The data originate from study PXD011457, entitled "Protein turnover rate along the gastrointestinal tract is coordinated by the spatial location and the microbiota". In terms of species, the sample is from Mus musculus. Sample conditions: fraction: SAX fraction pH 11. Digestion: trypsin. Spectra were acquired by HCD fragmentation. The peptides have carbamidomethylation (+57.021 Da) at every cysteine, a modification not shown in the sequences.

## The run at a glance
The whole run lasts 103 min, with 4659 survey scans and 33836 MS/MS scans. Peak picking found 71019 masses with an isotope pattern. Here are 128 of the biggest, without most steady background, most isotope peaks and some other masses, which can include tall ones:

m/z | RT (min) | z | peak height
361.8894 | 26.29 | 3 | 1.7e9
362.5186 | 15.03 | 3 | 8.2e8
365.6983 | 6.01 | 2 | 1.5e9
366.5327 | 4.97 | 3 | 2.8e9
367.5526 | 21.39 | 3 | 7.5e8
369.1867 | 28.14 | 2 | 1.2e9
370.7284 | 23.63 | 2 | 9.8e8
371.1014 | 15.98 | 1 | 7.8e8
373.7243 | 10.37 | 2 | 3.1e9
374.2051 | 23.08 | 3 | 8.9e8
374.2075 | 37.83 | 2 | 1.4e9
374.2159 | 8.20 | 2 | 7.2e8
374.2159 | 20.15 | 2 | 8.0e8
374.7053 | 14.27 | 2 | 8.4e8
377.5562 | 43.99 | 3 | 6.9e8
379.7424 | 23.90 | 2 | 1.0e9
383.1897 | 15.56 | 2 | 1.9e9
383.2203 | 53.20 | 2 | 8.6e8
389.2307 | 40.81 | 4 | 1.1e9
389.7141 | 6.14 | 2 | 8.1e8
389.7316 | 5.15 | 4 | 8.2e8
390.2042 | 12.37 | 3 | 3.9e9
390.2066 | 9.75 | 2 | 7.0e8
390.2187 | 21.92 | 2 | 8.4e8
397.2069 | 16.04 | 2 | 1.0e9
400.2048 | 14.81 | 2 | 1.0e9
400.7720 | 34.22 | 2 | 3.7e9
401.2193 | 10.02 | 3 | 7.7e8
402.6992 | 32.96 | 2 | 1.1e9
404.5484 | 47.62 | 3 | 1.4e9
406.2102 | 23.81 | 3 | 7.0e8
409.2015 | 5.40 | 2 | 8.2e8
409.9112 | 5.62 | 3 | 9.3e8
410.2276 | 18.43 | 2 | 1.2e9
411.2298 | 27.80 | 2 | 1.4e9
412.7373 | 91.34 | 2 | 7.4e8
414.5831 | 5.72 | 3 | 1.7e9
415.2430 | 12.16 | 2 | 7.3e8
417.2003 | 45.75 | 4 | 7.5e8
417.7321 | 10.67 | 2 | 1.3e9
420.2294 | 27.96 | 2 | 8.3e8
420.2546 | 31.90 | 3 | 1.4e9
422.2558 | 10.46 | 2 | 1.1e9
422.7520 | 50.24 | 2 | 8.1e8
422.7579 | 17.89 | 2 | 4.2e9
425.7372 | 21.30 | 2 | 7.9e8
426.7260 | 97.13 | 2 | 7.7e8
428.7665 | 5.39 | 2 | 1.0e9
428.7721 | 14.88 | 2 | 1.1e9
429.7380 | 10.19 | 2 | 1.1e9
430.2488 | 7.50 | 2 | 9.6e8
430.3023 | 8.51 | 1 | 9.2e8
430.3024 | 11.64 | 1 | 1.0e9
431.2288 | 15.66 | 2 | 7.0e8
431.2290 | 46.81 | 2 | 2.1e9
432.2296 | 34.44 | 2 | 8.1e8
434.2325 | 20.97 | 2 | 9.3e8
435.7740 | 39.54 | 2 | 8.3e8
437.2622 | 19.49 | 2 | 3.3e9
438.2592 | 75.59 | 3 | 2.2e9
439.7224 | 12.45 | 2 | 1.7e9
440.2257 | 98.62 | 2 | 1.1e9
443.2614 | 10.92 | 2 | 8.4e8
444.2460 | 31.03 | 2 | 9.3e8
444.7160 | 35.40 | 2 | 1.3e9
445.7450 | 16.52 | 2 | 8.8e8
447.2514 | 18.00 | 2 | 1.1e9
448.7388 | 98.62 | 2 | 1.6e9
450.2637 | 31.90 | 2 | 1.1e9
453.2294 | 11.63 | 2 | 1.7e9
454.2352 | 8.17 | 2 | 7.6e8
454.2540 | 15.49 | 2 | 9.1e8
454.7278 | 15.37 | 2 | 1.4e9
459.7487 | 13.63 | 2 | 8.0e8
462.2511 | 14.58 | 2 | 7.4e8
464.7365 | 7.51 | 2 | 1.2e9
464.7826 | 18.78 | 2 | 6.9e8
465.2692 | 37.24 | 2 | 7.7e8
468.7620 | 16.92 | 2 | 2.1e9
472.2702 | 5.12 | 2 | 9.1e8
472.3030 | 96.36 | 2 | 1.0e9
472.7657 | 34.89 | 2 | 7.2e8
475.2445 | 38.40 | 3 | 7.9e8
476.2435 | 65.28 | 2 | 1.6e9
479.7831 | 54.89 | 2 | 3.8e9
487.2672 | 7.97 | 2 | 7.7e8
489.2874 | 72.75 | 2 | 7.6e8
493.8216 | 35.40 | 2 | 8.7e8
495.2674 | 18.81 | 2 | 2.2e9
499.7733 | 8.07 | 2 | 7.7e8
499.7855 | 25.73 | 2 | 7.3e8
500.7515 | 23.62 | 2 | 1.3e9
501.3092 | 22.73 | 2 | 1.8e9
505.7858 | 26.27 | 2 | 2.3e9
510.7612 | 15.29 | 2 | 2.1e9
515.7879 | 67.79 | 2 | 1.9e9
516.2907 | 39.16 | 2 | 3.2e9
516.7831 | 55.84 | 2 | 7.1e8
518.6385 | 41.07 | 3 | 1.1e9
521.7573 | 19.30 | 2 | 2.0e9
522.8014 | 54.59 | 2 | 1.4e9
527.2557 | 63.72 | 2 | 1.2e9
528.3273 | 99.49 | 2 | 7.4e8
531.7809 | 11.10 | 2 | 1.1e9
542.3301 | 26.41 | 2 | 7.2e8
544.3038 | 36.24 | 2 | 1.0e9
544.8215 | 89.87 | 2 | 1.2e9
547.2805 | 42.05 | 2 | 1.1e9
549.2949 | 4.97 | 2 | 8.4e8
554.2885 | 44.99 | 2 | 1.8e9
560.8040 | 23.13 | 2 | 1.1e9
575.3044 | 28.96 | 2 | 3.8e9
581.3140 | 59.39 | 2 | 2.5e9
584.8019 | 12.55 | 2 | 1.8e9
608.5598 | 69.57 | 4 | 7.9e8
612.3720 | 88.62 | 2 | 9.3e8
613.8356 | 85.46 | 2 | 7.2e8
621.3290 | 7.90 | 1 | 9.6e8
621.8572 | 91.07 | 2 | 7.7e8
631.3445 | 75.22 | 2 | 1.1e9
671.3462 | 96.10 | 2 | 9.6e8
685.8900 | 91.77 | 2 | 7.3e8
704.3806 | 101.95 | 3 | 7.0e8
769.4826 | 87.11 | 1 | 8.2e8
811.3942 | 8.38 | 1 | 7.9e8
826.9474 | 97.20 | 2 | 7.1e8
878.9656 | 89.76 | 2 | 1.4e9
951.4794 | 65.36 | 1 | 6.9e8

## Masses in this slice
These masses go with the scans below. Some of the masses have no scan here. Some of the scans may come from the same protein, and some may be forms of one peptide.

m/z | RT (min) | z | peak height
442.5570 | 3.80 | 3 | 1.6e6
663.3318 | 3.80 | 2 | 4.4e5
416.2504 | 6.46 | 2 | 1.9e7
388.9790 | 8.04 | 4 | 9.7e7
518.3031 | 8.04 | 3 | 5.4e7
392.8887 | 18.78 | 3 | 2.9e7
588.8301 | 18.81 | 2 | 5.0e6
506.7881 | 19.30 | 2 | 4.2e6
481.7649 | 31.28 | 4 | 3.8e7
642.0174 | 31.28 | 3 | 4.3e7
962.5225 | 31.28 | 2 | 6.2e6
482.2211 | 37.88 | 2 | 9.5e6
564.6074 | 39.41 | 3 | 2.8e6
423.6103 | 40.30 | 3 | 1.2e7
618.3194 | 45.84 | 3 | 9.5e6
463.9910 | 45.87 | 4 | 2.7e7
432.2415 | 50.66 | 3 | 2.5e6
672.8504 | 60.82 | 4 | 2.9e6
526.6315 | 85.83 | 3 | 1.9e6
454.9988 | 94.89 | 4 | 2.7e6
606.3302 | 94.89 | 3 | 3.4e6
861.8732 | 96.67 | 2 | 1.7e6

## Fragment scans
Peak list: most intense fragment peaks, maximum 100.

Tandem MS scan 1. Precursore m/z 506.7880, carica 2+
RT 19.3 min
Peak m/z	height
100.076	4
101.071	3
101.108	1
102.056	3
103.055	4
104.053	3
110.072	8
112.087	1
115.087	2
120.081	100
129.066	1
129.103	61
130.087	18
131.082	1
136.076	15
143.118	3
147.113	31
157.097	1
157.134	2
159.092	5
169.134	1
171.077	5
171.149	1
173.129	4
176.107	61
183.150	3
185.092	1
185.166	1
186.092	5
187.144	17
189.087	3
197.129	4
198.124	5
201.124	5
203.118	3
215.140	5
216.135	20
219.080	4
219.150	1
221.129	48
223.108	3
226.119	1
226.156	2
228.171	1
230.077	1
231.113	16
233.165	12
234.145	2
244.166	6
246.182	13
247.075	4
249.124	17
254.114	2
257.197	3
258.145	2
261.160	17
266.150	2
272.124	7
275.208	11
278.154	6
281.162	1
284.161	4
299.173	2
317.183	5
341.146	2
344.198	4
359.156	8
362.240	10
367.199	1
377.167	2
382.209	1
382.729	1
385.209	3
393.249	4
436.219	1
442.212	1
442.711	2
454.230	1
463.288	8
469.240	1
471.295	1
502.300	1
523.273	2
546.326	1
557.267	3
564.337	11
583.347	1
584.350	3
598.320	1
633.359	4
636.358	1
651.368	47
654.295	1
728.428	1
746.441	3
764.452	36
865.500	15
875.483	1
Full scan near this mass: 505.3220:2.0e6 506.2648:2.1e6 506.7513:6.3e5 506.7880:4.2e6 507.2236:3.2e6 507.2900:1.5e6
Fragment ions: {"y1": 147.113, "y2": 275.208, "y3": 362.240, "y4": 463.288, "y5": 564.337, "y6": 651.368, "y7": 764.452, "y7^2": 382.729, "y8": 865.500, "b2": 249.124, "y1-18": 129.103, "y1-17": 130.087, "y2-18": 257.197, "y5-18": 546.326, "y6-18": 633.359, "y6-18^2": 317.183, "y7-18": 746.441, "b2-18": 231.113, "b3-18": 344.198, "a2": 221.129, "int ST-18": 171.077, "int IS-28": 173.129, "int TI-28": 187.144, "int ST": 189.087, "int TI-18": 197.129, "int SK-18": 198.124, "int IS": 201.124, "int TI": 215.140, "int SK": 216.135, "int STTS": 377.167, "imm(K)": 101.108, "imm(F)": 120.081}
Rank 1: FTISTTSKK, probability 99%
From: Protein DOP1B (Dop1b, Q3UHQ6)

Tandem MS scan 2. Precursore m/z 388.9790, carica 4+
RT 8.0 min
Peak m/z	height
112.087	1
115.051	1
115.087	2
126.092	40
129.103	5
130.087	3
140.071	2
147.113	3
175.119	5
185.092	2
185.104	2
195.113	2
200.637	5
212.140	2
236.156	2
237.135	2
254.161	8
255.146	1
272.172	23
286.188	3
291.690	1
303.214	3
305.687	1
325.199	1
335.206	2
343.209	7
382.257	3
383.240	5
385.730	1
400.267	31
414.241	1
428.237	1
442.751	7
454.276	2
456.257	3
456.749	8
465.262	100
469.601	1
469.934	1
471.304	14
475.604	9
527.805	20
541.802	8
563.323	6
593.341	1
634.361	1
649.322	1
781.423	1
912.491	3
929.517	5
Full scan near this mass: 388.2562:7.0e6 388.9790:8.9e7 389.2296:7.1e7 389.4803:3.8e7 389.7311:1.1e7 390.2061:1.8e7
Fragment ions: {"y1": 175.119, "y2": 272.172, "y6^2": 335.206, "y8^2": 428.237, "y9": 912.491, "y9^2": 456.749, "b9^2": 442.751, "y2-17": 255.146, "y7-17": 781.423}
Rank 1: TGQLLKGGEGARIPR, probability 90%
From: Adrenocortical dysplasia (Acd, A0A1D5RLU6)

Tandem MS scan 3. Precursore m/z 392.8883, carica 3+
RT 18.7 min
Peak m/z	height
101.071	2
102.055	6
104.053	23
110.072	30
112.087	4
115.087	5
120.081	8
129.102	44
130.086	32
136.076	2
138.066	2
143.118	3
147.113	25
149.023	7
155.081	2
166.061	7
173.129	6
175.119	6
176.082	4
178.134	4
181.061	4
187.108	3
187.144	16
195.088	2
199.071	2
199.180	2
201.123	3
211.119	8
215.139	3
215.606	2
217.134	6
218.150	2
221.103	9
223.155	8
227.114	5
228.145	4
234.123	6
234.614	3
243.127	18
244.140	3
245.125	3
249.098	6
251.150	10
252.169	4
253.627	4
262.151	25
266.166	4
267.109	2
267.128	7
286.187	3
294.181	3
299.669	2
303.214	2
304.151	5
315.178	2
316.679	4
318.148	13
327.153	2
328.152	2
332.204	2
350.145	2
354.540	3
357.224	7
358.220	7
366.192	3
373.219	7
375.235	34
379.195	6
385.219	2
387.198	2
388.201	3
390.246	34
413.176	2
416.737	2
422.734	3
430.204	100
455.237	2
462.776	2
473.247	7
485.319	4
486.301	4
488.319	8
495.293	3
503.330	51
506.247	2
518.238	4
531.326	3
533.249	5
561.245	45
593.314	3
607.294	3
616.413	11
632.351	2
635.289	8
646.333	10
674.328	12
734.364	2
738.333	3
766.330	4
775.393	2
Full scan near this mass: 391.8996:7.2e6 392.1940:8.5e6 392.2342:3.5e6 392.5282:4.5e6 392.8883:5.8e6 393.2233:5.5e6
Fragment ions: {"y1": 147.113, "y2": 303.214, "y3": 390.246, "y4": 503.330, "y4^2": 252.169, "y5": 616.413, "b2": 228.145, "b3": 315.178, "b4": 430.204, "b4^2": 215.606, "b5": 561.245, "b6": 674.328, "y1-18": 129.102, "y1-17": 130.086, "y2-17": 286.187, "y3-17": 373.219, "y4-18": 485.319, "y4-17": 486.301, "b2-17": 211.119, "b4-17": 413.176, "a5": 533.249, "a6": 646.333, "int LS-28": 173.129, "int LS": 201.123, "int RS": 244.140, "int LSR": 357.224, "imm(M)": 104.053, "imm(R-17)": 112.087}
Rank 1: ARSDMLLSRK, probability 99%
From: Protein NipSnap homolog 2 (Nipsnap2, O55126)

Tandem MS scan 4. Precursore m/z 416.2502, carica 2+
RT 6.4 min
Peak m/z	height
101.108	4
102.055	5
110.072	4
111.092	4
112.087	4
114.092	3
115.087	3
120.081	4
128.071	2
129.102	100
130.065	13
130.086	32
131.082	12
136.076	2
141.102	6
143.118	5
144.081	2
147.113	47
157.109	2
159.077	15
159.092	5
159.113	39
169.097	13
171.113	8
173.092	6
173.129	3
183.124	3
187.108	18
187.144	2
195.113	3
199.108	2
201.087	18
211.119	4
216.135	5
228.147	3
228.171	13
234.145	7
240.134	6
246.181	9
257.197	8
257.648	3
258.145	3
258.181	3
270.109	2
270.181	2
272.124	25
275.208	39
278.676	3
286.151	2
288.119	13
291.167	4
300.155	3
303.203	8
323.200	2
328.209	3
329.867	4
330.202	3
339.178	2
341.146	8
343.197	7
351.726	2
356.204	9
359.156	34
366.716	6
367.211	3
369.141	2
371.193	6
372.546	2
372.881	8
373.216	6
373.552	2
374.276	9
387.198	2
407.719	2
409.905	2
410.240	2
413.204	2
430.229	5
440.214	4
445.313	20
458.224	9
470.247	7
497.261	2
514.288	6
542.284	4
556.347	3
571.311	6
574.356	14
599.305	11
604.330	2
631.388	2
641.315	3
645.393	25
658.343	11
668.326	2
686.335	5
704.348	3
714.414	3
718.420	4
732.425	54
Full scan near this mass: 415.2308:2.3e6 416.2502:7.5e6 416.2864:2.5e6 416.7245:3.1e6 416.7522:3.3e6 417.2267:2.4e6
Fragment ions: {"y1": 147.113, "y2": 275.208, "y3": 374.276, "y4": 445.313, "y5": 574.356, "y6": 645.393, "y6^2": 323.200, "y7": 732.425, "y7^2": 366.716, "b2": 187.108, "b3": 258.145, "b5": 458.224, "b7^2": 343.197, "y1-18": 129.102, "y1-17": 130.086, "y2-18": 257.197, "y2-17": 258.181, "y5-18": 556.347, "y5-18^2": 278.676, "y7-18": 714.414, "b2-18": 169.097, "b3-18": 240.134, "b5-18": 440.214, "a2": 159.113, "a5": 430.229, "int SA-28": 131.082, "int AV-28": 143.118, "int SA": 159.077, "int AV": 171.113, "int AE-28": 173.092, "int AE": 201.087, "int VK": 228.171, "int SAE-18": 270.109, "int AEA": 272.124, "int SAE": 288.119, "int EAV": 300.155, "int SAEA": 359.156, "int AEAV": 371.193, "imm(K)": 101.108, "imm(E)": 102.055}
Rank 1: VSAEAVKK, probability 99%
From: Protein phosphatase 1A (Ppm1a, P49443)

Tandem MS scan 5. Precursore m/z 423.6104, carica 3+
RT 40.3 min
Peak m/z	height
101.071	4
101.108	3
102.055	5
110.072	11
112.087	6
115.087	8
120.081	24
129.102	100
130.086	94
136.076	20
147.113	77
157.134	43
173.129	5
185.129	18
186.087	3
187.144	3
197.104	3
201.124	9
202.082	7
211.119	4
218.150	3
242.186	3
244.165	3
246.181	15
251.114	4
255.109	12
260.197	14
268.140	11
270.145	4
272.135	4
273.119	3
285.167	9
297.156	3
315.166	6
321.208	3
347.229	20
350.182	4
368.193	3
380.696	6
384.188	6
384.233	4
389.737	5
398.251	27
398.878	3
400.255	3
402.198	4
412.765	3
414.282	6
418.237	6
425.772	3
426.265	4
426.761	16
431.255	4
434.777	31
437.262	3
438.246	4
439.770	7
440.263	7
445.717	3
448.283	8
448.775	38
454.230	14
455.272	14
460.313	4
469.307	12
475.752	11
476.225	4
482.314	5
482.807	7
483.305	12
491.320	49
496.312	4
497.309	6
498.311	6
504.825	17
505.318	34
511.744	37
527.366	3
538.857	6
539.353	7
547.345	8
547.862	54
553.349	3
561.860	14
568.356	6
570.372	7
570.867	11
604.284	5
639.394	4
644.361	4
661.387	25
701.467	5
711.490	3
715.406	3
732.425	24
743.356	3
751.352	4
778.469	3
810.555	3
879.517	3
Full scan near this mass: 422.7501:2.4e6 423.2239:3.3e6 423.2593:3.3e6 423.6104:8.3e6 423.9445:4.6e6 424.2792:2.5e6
Fragment ions: {"y1": 147.113, "y2": 260.197, "y3^2": 187.144, "y6": 701.467, "b2": 285.167, "b3": 384.233, "b4": 455.272, "b5": 568.356, "b6": 639.394, "b7^2": 398.251, "b8^2": 448.775, "b9^2": 505.318, "b10^2": 561.860, "y1-18": 129.102, "y1-17": 130.086, "y2-18": 242.186, "b2-17": 268.140, "b4-18": 437.262, "b4-17": 438.246, "b7-17": 778.469, "b7-17^2": 389.737, "b8-17": 879.517, "b8-18^2": 439.770, "b8-17^2": 440.263, "b9-18^2": 496.312, "b10-17^2": 553.349, "a1": 101.071, "imm(K)": 101.108, "imm(R-17)": 112.087}
Rank 1: QRVAIARTILK, probability 99%
From: ATP-binding cassette sub-family B member 6 (Abcb6, Q9DC29)

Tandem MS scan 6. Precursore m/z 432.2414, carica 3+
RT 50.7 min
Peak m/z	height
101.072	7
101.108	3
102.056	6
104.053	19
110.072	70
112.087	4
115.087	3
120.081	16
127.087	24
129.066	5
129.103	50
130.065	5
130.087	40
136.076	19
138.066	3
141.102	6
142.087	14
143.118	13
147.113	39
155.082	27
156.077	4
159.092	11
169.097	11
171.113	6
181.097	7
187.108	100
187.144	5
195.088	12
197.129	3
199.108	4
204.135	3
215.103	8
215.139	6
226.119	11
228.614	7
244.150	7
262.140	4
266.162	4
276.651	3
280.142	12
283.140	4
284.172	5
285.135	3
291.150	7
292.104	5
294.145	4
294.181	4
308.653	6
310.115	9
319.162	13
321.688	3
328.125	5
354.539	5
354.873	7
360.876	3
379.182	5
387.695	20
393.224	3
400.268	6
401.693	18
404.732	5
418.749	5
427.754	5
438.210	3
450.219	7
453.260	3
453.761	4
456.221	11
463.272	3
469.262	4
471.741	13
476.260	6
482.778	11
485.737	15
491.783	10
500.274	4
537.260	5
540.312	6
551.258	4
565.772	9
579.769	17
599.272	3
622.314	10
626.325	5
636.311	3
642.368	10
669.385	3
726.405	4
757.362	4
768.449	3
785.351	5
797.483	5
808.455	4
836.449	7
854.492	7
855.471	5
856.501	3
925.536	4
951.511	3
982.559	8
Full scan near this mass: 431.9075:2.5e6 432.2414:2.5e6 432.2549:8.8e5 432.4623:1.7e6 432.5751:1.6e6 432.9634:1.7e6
Fragment ions: {"y1": 147.113, "y2": 284.172, "y6": 797.483, "y7^2": 427.754, "y8": 925.536, "y8^2": 463.272, "y9": 982.559, "y9^2": 491.783, "y10^2": 540.312, "b2": 215.103, "y1-18": 129.103, "y1-17": 130.087, "y2-18": 266.162, "b3-18": 294.145, "a2": 187.108, "int PGA": 226.119, "int PGAG": 283.140, "imm(K)": 101.108, "imm(H)": 110.072, "imm(R-17)": 112.087, "imm(F)": 120.081}
Rank 1: DVPGAGPLRFHK picked at isotope +1, probability 99%
From: ATP-binding cassette sub-family B member 6 (Abcb6, Q9DC29)

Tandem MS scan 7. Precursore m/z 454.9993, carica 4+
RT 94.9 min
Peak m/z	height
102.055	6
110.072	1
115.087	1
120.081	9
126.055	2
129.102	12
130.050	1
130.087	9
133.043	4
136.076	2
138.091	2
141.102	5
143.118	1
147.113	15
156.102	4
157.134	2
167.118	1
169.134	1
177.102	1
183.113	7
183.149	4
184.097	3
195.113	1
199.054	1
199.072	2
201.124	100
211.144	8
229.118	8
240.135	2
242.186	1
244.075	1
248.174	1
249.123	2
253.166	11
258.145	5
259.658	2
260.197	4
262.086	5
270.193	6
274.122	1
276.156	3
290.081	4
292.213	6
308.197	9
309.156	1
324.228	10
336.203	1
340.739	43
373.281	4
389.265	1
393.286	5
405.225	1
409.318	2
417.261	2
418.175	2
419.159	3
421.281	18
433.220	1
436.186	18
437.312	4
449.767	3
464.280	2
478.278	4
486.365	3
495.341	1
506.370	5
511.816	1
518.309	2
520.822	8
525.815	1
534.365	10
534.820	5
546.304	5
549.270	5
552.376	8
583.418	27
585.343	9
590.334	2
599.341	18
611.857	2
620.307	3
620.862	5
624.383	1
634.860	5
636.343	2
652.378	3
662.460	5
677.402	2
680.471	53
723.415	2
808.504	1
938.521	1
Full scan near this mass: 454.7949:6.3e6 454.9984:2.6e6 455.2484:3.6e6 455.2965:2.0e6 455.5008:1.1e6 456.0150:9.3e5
Fragment ions: {"y1": 147.113, "y2": 276.156, "y3": 436.186, "y4": 549.270, "y5": 620.307, "y11^2": 636.343, "b2": 270.193, "b3": 417.261, "b4": 546.304, "b7^2": 449.767, "b8^2": 478.278, "b9^2": 534.820, "b10^2": 599.341, "b11^2": 634.860, "y1-18": 129.102, "y1-17": 130.087, "y2-18": 258.145, "y3-18": 418.175, "y3-17": 419.159, "b2-17": 253.166, "b8-17": 938.521, "b9-18^2": 525.815, "b10-18^2": 590.334, "a3": 389.265, "a4": 518.309, "int RFE": 433.220, "int PVRGLE": 652.378, "imm(E)": 102.055, "imm(F)": 120.081, "imm(C(cam))": 133.043}
Rank 1: LRFEPVRGLEAICEK, probability 99%
From: Delta(24)-sterol reductase (Dhcr24, Q8VCH6)

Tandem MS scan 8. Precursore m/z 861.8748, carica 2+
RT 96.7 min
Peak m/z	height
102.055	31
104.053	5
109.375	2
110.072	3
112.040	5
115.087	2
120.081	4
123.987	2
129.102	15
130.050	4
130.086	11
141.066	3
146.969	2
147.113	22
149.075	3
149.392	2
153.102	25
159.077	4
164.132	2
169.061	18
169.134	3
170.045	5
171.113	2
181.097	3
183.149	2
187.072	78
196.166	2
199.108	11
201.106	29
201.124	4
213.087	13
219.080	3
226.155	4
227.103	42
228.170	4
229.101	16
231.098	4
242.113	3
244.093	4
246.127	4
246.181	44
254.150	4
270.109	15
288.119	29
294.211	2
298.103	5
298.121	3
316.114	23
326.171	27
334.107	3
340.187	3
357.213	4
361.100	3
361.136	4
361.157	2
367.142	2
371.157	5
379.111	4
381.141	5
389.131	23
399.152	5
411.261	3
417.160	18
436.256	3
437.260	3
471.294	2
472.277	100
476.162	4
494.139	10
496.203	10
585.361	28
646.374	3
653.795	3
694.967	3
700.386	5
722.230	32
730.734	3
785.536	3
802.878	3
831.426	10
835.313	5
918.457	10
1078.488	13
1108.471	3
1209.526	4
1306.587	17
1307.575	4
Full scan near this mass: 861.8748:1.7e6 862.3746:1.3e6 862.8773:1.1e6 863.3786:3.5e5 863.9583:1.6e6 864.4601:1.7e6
Fragment ions: {"y1": 147.113, "y2": 246.181, "y4": 472.277, "y5": 585.361, "y6": 700.386, "y7": 831.426, "y8": 918.457, "y9": 1078.488, "y10": 1209.526, "y11": 1306.587, "y11^2": 653.795, "b1": 130.050, "b2": 187.072, "b3": 316.114, "b4": 417.160, "y1-18": 129.102, "y1-17": 130.086, "y2-18": 228.170, "y3-18": 357.213, "b2-18": 169.061, "b3-18": 298.103, "b4-18": 399.152, "b5-18": 496.203, "a1": 102.055, "a2": 159.077, "a3": 288.119, "int TP-28": 171.113, "int TP-18": 181.097, "int TP": 199.108, "int PM-28": 201.106, "int ET-18": 213.087, "int SM": 219.080, "int PE": 227.103, "int PM": 229.101, "int ET": 231.098, "int DLP": 326.171, "int SMD": 334.107, "int LPE": 340.187, "int MCS-18": 361.100, "int MCS": 379.111, "int PMC": 389.131, "int PMCS": 476.162, "int CSMD": 494.139, "int PMCSMD": 722.230, "imm(M)": 104.053}
Rank 1: (ac)-SGETPMCSMDLPEVK, probability 99%
From: Aquaporin-8 (Aqp8, A0A0X1KG59)

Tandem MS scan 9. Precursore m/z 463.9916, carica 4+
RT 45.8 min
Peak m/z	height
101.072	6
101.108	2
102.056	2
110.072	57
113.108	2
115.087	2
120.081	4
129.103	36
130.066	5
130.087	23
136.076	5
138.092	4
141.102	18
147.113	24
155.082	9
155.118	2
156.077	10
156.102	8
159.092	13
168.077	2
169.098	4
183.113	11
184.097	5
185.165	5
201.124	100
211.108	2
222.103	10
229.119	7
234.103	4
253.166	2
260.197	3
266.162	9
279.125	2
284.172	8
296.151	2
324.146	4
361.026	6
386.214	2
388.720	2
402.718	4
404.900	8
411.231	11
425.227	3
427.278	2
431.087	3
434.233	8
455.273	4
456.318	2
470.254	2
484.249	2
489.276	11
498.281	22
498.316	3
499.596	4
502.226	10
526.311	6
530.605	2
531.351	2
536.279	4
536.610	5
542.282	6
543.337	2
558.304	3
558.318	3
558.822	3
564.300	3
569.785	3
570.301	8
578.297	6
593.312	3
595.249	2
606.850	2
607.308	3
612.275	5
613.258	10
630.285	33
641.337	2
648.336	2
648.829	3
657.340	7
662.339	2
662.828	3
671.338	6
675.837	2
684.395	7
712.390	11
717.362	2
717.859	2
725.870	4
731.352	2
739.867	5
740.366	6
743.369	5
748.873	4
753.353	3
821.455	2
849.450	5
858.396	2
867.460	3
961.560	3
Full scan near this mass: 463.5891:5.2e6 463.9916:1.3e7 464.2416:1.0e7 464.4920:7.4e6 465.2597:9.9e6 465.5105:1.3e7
Fragment ions: {"y1": 147.113, "y2": 284.172, "y3": 470.254, "y8^2": 498.281, "y12^3": 499.596, "y13^3": 542.282, "b2": 229.119, "b6": 743.369, "b7": 858.396, "b9^2": 564.300, "y1-18": 129.103, "y1-17": 130.087, "y2-18": 266.162, "b2-18": 211.108, "a2": 201.124, "int QTR": 386.214, "int TRED": 502.226, "imm(Q)": 101.072, "imm(K)": 101.108, "imm(E)": 102.056, "imm(H)": 110.072, "imm(W)": 159.092}
Rank 1: DLQTREDIRNAAWHK, probability 99%
From: Protein NipSnap homolog 2 (Nipsnap2, O55126)
Likely interfering peptide: RAVAGDASESALLK/3 at m/z 463.25, with y2 260.197, b5 455.273, y5 531.351, b6 570.301, b7 641.337

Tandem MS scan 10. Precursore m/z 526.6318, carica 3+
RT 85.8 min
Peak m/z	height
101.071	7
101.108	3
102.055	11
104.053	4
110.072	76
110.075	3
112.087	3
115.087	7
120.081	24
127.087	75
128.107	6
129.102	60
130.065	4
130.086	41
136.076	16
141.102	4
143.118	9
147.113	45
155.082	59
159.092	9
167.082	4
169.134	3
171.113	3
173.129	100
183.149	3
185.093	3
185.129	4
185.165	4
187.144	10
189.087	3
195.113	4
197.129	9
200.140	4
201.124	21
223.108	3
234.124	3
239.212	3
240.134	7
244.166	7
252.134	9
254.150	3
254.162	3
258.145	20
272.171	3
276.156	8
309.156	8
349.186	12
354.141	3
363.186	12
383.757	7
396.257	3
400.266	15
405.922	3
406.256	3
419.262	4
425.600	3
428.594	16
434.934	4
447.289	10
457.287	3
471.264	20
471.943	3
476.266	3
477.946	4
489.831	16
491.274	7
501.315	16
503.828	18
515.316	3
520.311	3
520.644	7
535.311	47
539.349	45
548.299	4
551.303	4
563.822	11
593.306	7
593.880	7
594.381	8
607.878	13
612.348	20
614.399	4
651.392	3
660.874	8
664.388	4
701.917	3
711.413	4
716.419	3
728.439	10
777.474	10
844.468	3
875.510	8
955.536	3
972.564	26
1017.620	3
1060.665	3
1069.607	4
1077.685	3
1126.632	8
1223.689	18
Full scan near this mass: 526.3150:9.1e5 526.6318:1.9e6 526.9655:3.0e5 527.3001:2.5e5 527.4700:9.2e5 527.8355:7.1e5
Fragment ions: {"y1": 147.113, "y3": 400.266, "y4": 501.315, "y5": 614.399, "y6": 728.439, "y7": 875.510, "y8": 972.564, "y9": 1069.607, "y9^2": 535.311, "y10": 1126.632, "y10^2": 563.822, "y11": 1223.689, "y11^2": 612.348, "y12^2": 660.874, "b2": 201.124, "b3": 258.145, "y1-18": 129.102, "y1-17": 130.086, "y6-17": 711.413, "y8-17": 955.536, "b3-18": 240.134, "a2": 173.129, "int GPP": 252.134, "int GPPG": 309.156, "int PPGP": 349.186, "int PPGPPF": 593.306, "imm(K)": 101.108, "imm(R-17)": 112.087, "imm(F)": 120.081}
Rank 1: SLGPPGPPFNITPRK, probability 99%
From: Myoferlin (Myof, Q69ZN7)

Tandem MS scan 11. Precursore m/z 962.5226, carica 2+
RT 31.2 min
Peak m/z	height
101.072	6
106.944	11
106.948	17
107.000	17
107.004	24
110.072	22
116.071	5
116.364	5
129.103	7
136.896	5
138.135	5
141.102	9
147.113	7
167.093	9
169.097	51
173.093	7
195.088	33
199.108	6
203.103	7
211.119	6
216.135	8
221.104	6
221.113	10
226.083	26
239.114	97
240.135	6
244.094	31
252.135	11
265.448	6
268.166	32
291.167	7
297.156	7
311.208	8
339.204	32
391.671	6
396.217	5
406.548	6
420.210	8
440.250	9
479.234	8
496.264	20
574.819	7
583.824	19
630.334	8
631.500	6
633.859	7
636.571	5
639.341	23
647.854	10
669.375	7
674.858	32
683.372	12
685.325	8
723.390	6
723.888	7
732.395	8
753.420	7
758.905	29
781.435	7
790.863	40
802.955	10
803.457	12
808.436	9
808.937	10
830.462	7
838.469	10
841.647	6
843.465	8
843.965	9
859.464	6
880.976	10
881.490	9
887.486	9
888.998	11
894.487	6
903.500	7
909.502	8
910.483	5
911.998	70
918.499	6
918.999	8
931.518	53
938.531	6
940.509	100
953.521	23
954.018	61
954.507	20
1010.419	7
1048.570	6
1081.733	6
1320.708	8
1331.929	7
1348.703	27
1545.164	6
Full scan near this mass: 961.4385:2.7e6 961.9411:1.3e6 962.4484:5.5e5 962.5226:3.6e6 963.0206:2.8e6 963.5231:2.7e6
Fragment ions: {"y2": 221.113, "y16^2": 843.465, "y17^2": 911.998, "b2": 239.114, "b4": 496.264, "b7": 781.435, "b10^2": 583.824, "b11^2": 647.854, "b12^2": 683.372, "y2-18": 203.103, "b2-18": 221.104, "b4-17": 479.234, "b9-17": 1048.570, "b10-18^2": 574.819, "b11-17^2": 639.341, "b12-17": 1348.703, "b12-17^2": 674.858, "b13-17^2": 723.390, "b14-17^2": 758.905, "b15-17^2": 808.436, "b16-17^2": 843.965, "b17-17^2": 894.487, "a2": 211.119, "prec-18^2": 953.521, "prec-17^2": 954.018, "int AP-28": 141.102, "int AP": 169.097, "int AT": 173.093, "int APA": 240.135, "int PAV": 268.166, "int QAP": 297.156, "int APAV": 339.204, "int PAVAT": 440.250, "imm(Q)": 101.072, "imm(H)": 110.072, "b13-17^2 13C": 723.888, "b15-17^2 13C": 808.937}
Rank 1: THTRVSVQRTQAPAVATT, probability 99%
From: Small ribosomal subunit protein uS5 (Rps2, P25444)

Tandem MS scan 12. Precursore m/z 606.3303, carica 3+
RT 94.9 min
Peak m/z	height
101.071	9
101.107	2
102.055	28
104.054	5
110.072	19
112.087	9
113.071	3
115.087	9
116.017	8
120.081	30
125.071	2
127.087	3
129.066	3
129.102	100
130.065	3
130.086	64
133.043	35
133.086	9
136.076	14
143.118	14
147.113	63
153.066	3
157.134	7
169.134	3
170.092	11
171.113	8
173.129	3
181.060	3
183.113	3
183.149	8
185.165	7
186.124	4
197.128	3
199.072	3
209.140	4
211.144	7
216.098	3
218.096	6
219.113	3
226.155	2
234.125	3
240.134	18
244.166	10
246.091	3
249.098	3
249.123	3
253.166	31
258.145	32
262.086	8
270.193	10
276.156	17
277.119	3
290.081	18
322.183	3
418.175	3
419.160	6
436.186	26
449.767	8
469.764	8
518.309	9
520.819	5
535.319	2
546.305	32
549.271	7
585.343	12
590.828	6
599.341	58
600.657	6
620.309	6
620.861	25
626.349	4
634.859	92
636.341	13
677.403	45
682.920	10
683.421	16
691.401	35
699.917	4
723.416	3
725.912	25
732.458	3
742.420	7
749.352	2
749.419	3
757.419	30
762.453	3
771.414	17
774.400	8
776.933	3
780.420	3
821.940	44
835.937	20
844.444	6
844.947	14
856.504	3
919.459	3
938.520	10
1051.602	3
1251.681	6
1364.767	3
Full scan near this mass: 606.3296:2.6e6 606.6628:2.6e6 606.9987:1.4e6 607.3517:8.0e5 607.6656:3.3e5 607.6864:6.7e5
Same neutral mass as scan 7, in a different charge state and at about the same time. The peaks in common include that scan's b10^2, b11^2, y1, y2, y3, y4, y5 and y11^2.
Fragment ions: {"y1": 147.113, "y2": 276.156, "y3": 436.186, "y4": 549.271, "y5": 620.309, "y6": 749.352, "y8": 919.459, "y11^2": 636.341, "y13^2": 774.400, "b2": 270.193, "b4": 546.305, "b5^2": 322.183, "b6": 742.420, "b7^2": 449.767, "b10^2": 599.341, "b11^2": 634.859, "b12^2": 691.401, "b13^2": 771.414, "b14^2": 835.937, "y1-18": 129.102, "y1-17": 130.086, "y2-18": 258.145, "y3-18": 418.175, "y3-17": 419.160, "b2-17": 253.166, "b2-17^2": 127.087, "b8-17": 938.520, "b8-17^2": 469.764, "b9-17": 1051.602, "b10-17^2": 590.828, "b11-17": 1251.681, "b11-17^2": 626.349, "b12-17": 1364.767, "a4": 518.309, "prec-17^3": 600.657, "int GL-28": 143.118, "int PV-28": 169.134, "int GL": 171.113, "int PV": 197.128, "int FE-28": 249.123, "int CE-28": 262.086, "int FE": 277.119, "int CE": 290.081, "imm(K)": 101.107, "imm(E)": 102.055, "imm(R-17)": 112.087, "imm(F)": 120.081, "imm(C(cam))": 133.043}
Rank 1: LRFEPVRGLEAICEK, probability 99%
From: Delta(24)-sterol reductase (Dhcr24, Q8VCH6)

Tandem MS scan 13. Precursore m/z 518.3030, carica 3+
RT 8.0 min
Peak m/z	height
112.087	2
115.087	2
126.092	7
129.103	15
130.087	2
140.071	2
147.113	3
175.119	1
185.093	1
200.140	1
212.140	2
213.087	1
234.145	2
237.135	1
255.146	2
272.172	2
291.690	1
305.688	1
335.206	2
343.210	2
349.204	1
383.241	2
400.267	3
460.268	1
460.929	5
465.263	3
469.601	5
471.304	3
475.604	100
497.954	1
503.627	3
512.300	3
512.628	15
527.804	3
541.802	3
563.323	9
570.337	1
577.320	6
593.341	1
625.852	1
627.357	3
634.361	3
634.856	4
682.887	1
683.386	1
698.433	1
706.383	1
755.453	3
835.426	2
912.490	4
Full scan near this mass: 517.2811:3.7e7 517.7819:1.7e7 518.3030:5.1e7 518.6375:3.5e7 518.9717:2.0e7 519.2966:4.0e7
Same neutral mass as scan 2, in a different charge state and at about the same time. Shared peaks include that scan's y1, y2, y6^2 and y9.
Fragment ions: {"y1": 175.119, "y2": 272.172, "y6^2": 335.206, "y9": 912.490, "b7": 698.433, "b8": 755.453, "y2-17": 255.146, "prec-18^3": 512.300, "prec-17^3": 512.628, "imm(R-17)": 112.087}
Rank 1: TGQLLKGGEGARIPR, probability 75%; else KLQLNQSKNNIPR, probability 5%
From: Adrenocortical dysplasia (Acd, A0A1D5RLU6), if the peptide is right

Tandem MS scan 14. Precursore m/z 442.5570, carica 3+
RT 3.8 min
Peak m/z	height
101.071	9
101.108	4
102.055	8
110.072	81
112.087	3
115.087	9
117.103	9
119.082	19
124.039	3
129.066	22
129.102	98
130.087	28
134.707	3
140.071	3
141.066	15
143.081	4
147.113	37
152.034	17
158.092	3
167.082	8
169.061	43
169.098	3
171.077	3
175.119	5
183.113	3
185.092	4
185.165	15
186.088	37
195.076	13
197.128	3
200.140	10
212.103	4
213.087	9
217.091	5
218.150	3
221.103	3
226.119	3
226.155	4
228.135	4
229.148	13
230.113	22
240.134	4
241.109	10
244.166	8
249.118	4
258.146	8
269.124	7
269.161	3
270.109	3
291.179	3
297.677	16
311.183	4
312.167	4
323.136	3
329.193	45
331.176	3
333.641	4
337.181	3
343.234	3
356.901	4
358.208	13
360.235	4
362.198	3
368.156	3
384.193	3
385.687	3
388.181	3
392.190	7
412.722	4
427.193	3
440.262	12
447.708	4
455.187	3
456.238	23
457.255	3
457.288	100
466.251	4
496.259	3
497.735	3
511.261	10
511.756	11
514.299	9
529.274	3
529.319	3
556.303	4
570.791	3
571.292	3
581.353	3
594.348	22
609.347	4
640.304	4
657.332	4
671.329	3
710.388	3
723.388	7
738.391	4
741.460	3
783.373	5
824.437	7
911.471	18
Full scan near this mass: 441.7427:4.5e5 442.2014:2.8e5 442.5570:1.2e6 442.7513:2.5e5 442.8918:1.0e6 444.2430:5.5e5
Fragment ions: {"y1": 147.113, "y3": 360.235, "y4": 457.288, "y4^2": 229.148, "y5": 594.348, "y5^2": 297.677, "y6": 723.388, "y6^2": 362.198, "y7": 824.437, "y7^2": 412.722, "y8": 911.471, "y8^2": 456.238, "y10^2": 570.791, "b2": 186.088, "y1-18": 129.102, "y1-17": 130.087, "y4-17": 440.262, "y9-18^2": 511.261, "y9-17^2": 511.756, "b2-17": 169.061, "b3-18": 269.124, "b3-17": 270.109, "a2": 158.092, "int QT-18": 212.103, "int QT": 230.113, "int PGR": 311.183, "int TEH": 368.156, "int STEH": 455.187, "imm(Q)": 101.071, "imm(K)": 101.108, "imm(E)": 102.055, "imm(H)": 110.072, "imm(R-17)": 112.087, "y10^2 13C": 571.292}
Rank 1: GQTQSTEHPGRK, probability 99%
From: Protein DOP1B (Dop1b, Q3UHQ6)

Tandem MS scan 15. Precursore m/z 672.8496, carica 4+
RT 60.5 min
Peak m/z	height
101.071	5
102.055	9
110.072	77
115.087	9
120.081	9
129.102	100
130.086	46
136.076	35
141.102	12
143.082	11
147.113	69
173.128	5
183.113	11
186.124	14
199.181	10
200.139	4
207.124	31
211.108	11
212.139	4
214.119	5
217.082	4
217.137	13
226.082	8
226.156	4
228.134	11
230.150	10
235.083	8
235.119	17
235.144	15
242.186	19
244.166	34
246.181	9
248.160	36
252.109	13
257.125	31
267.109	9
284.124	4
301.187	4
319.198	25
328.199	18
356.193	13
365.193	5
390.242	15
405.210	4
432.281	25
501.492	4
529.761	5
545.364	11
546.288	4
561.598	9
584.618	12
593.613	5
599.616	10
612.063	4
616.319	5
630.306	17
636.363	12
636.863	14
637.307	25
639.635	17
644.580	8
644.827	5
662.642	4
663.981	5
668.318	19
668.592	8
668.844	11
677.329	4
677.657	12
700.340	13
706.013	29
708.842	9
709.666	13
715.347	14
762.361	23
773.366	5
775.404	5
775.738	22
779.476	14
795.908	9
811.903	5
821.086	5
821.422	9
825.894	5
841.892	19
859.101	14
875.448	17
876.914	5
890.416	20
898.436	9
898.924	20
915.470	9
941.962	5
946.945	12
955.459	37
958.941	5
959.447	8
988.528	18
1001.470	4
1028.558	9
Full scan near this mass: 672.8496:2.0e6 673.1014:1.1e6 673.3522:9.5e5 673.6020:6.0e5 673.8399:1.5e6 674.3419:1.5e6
Fragment ions: {"y1": 147.113, "y2": 248.160, "y3": 319.198, "y4": 432.281, "y5": 545.364, "y7": 779.476, "y7^2": 390.242, "y20^3": 775.404, "y21^3": 821.086, "y22^3": 859.101, "y22^4": 644.580, "b2": 228.134, "b3": 365.193, "b15^2": 898.436, "b16^2": 955.459, "b16^3": 637.307, "b18^3": 715.347, "y1-18": 129.102, "y1-17": 130.086, "y2-18": 230.150, "y3-18": 301.187, "b2-17": 211.108, "b14-17^2": 825.894, "b16-17^2": 946.945, "a2": 200.139, "prec-17^4": 668.592, "imm(Q)": 101.071, "imm(E)": 102.055, "imm(H)": 110.072, "imm(Y)": 136.076, "y22^4 13C": 644.827, "prec-17^4 13C": 668.844, "y21^3 13C": 821.422}
Rank 1: INHEGEVNRARYMPQNPHIIATK, probability 90%
From: Histone-binding protein RBBP7 (Rbbp7, Q60973)

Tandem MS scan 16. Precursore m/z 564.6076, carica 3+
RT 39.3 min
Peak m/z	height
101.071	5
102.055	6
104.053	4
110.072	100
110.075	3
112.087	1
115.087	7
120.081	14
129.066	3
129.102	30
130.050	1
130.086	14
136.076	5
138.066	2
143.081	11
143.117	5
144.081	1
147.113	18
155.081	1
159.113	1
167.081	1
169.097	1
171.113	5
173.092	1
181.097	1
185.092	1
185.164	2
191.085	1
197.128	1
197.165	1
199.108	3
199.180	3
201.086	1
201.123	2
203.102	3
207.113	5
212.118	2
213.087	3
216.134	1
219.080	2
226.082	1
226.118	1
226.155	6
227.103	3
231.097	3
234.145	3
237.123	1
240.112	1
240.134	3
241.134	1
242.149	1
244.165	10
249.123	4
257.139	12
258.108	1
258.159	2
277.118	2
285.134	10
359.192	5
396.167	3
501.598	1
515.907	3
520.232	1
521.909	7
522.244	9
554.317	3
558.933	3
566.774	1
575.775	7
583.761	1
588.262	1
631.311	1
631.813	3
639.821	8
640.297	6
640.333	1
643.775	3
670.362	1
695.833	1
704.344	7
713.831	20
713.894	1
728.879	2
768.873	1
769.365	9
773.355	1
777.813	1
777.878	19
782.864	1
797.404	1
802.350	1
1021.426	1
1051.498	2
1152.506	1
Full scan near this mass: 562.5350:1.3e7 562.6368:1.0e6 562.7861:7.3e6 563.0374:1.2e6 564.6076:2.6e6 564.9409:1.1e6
Fragment ions: {"y1": 147.113, "y8": 1051.498, "y10^2": 639.821, "y11^2": 704.344, "y12^2": 777.878, "b2": 285.134, "b9^2": 588.262, "b12^2": 773.355, "y1-18": 129.102, "y1-17": 130.086, "y10-17^2": 631.311, "y11-17^2": 695.833, "y12-18^2": 768.873, "y12-17^2": 769.365, "b3-18": 396.167, "b10-17^2": 643.775, "a2": 257.139, "prec-17^3": 558.933, "int EA-28": 173.092, "int EA": 201.086, "int QL": 242.149, "int FE-28": 249.123, "int FE": 277.118, "imm(Q)": 101.071, "imm(E)": 102.055, "imm(M)": 104.053, "imm(H)": 110.072, "imm(R-17)": 112.087, "imm(F)": 120.081}
Rank 1: HFEARSCMRQLEK, probability 98%
From: Delta(24)-sterol reductase (Dhcr24, Q8VCH6)

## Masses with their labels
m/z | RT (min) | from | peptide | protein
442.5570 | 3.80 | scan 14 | GQTQSTEHPGRK | Dop1b
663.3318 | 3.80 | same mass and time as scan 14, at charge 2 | GQTQSTEHPGRK | Dop1b
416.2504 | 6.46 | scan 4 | VSAEAVKK | Ppm1a
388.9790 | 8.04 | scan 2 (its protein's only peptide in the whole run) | TGQLLKGGEGARIPR | Acd (rests on one peptide)
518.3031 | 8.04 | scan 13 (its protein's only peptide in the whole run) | TGQLLKGGEGARIPR (uncertain) | Acd, if the peptide is right (rests on one peptide)
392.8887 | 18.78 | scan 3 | ARSDMLLSRK | Nipsnap2
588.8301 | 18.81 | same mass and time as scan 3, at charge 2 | ARSDMLLSRK | Nipsnap2
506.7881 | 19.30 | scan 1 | FTISTTSKK | Dop1b
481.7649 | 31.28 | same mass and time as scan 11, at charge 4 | THTRVSVQRTQAPAVATT | Rps2
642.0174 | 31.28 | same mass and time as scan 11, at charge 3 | THTRVSVQRTQAPAVATT | Rps2
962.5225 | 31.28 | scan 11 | THTRVSVQRTQAPAVATT | Rps2
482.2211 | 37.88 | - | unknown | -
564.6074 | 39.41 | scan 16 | HFEARSCMRQLEK | Dhcr24
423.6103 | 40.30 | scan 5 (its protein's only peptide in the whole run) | QRVAIARTILK | Abcb6 (rests on one peptide)
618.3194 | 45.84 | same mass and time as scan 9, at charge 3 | DLQTREDIRNAAWHK | Nipsnap2
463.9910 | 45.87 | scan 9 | DLQTREDIRNAAWHK | Nipsnap2
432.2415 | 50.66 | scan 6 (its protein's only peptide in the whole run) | DVPGAGPLRFHK picked at isotope +1 | Abcb6 (rests on one peptide)
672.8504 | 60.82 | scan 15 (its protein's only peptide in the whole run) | INHEGEVNRARYMPQNPHIIATK | Rbbp7 (rests on one peptide)
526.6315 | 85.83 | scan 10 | SLGPPGPPFNITPRK | Myof
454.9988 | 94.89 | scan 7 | LRFEPVRGLEAICEK | Dhcr24
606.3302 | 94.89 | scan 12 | LRFEPVRGLEAICEK | Dhcr24
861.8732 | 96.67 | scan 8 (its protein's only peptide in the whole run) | (ac)-SGETPMCSMDLPEVK | Aqp8 (rests on one peptide)

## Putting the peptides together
- Scans 1 and 14: 2 peptides of Protein DOP1B (Dop1b, Q3UHQ6). These scans cover residues 666-677 and 1562-1570 of its 2295 residues.
- Scans 3 and 9: 2 peptides of Protein NipSnap homolog 2 (Nipsnap2, O55126). These scans cover residues 151-160 and 236-250 of its 281 residues.
- Scans 5 and 6: 2 peptides of ATP-binding cassette sub-family B member 6 (Abcb6, Q9DC29). These scans cover residues 576-587 and 733-743 of its 842 residues.
- Scans 7, 12 and 16: 2 peptides of Delta(24)-sterol reductase (Dhcr24, Q8VCH6). These scans cover residues 240-254 and 447-459 of its 516 residues.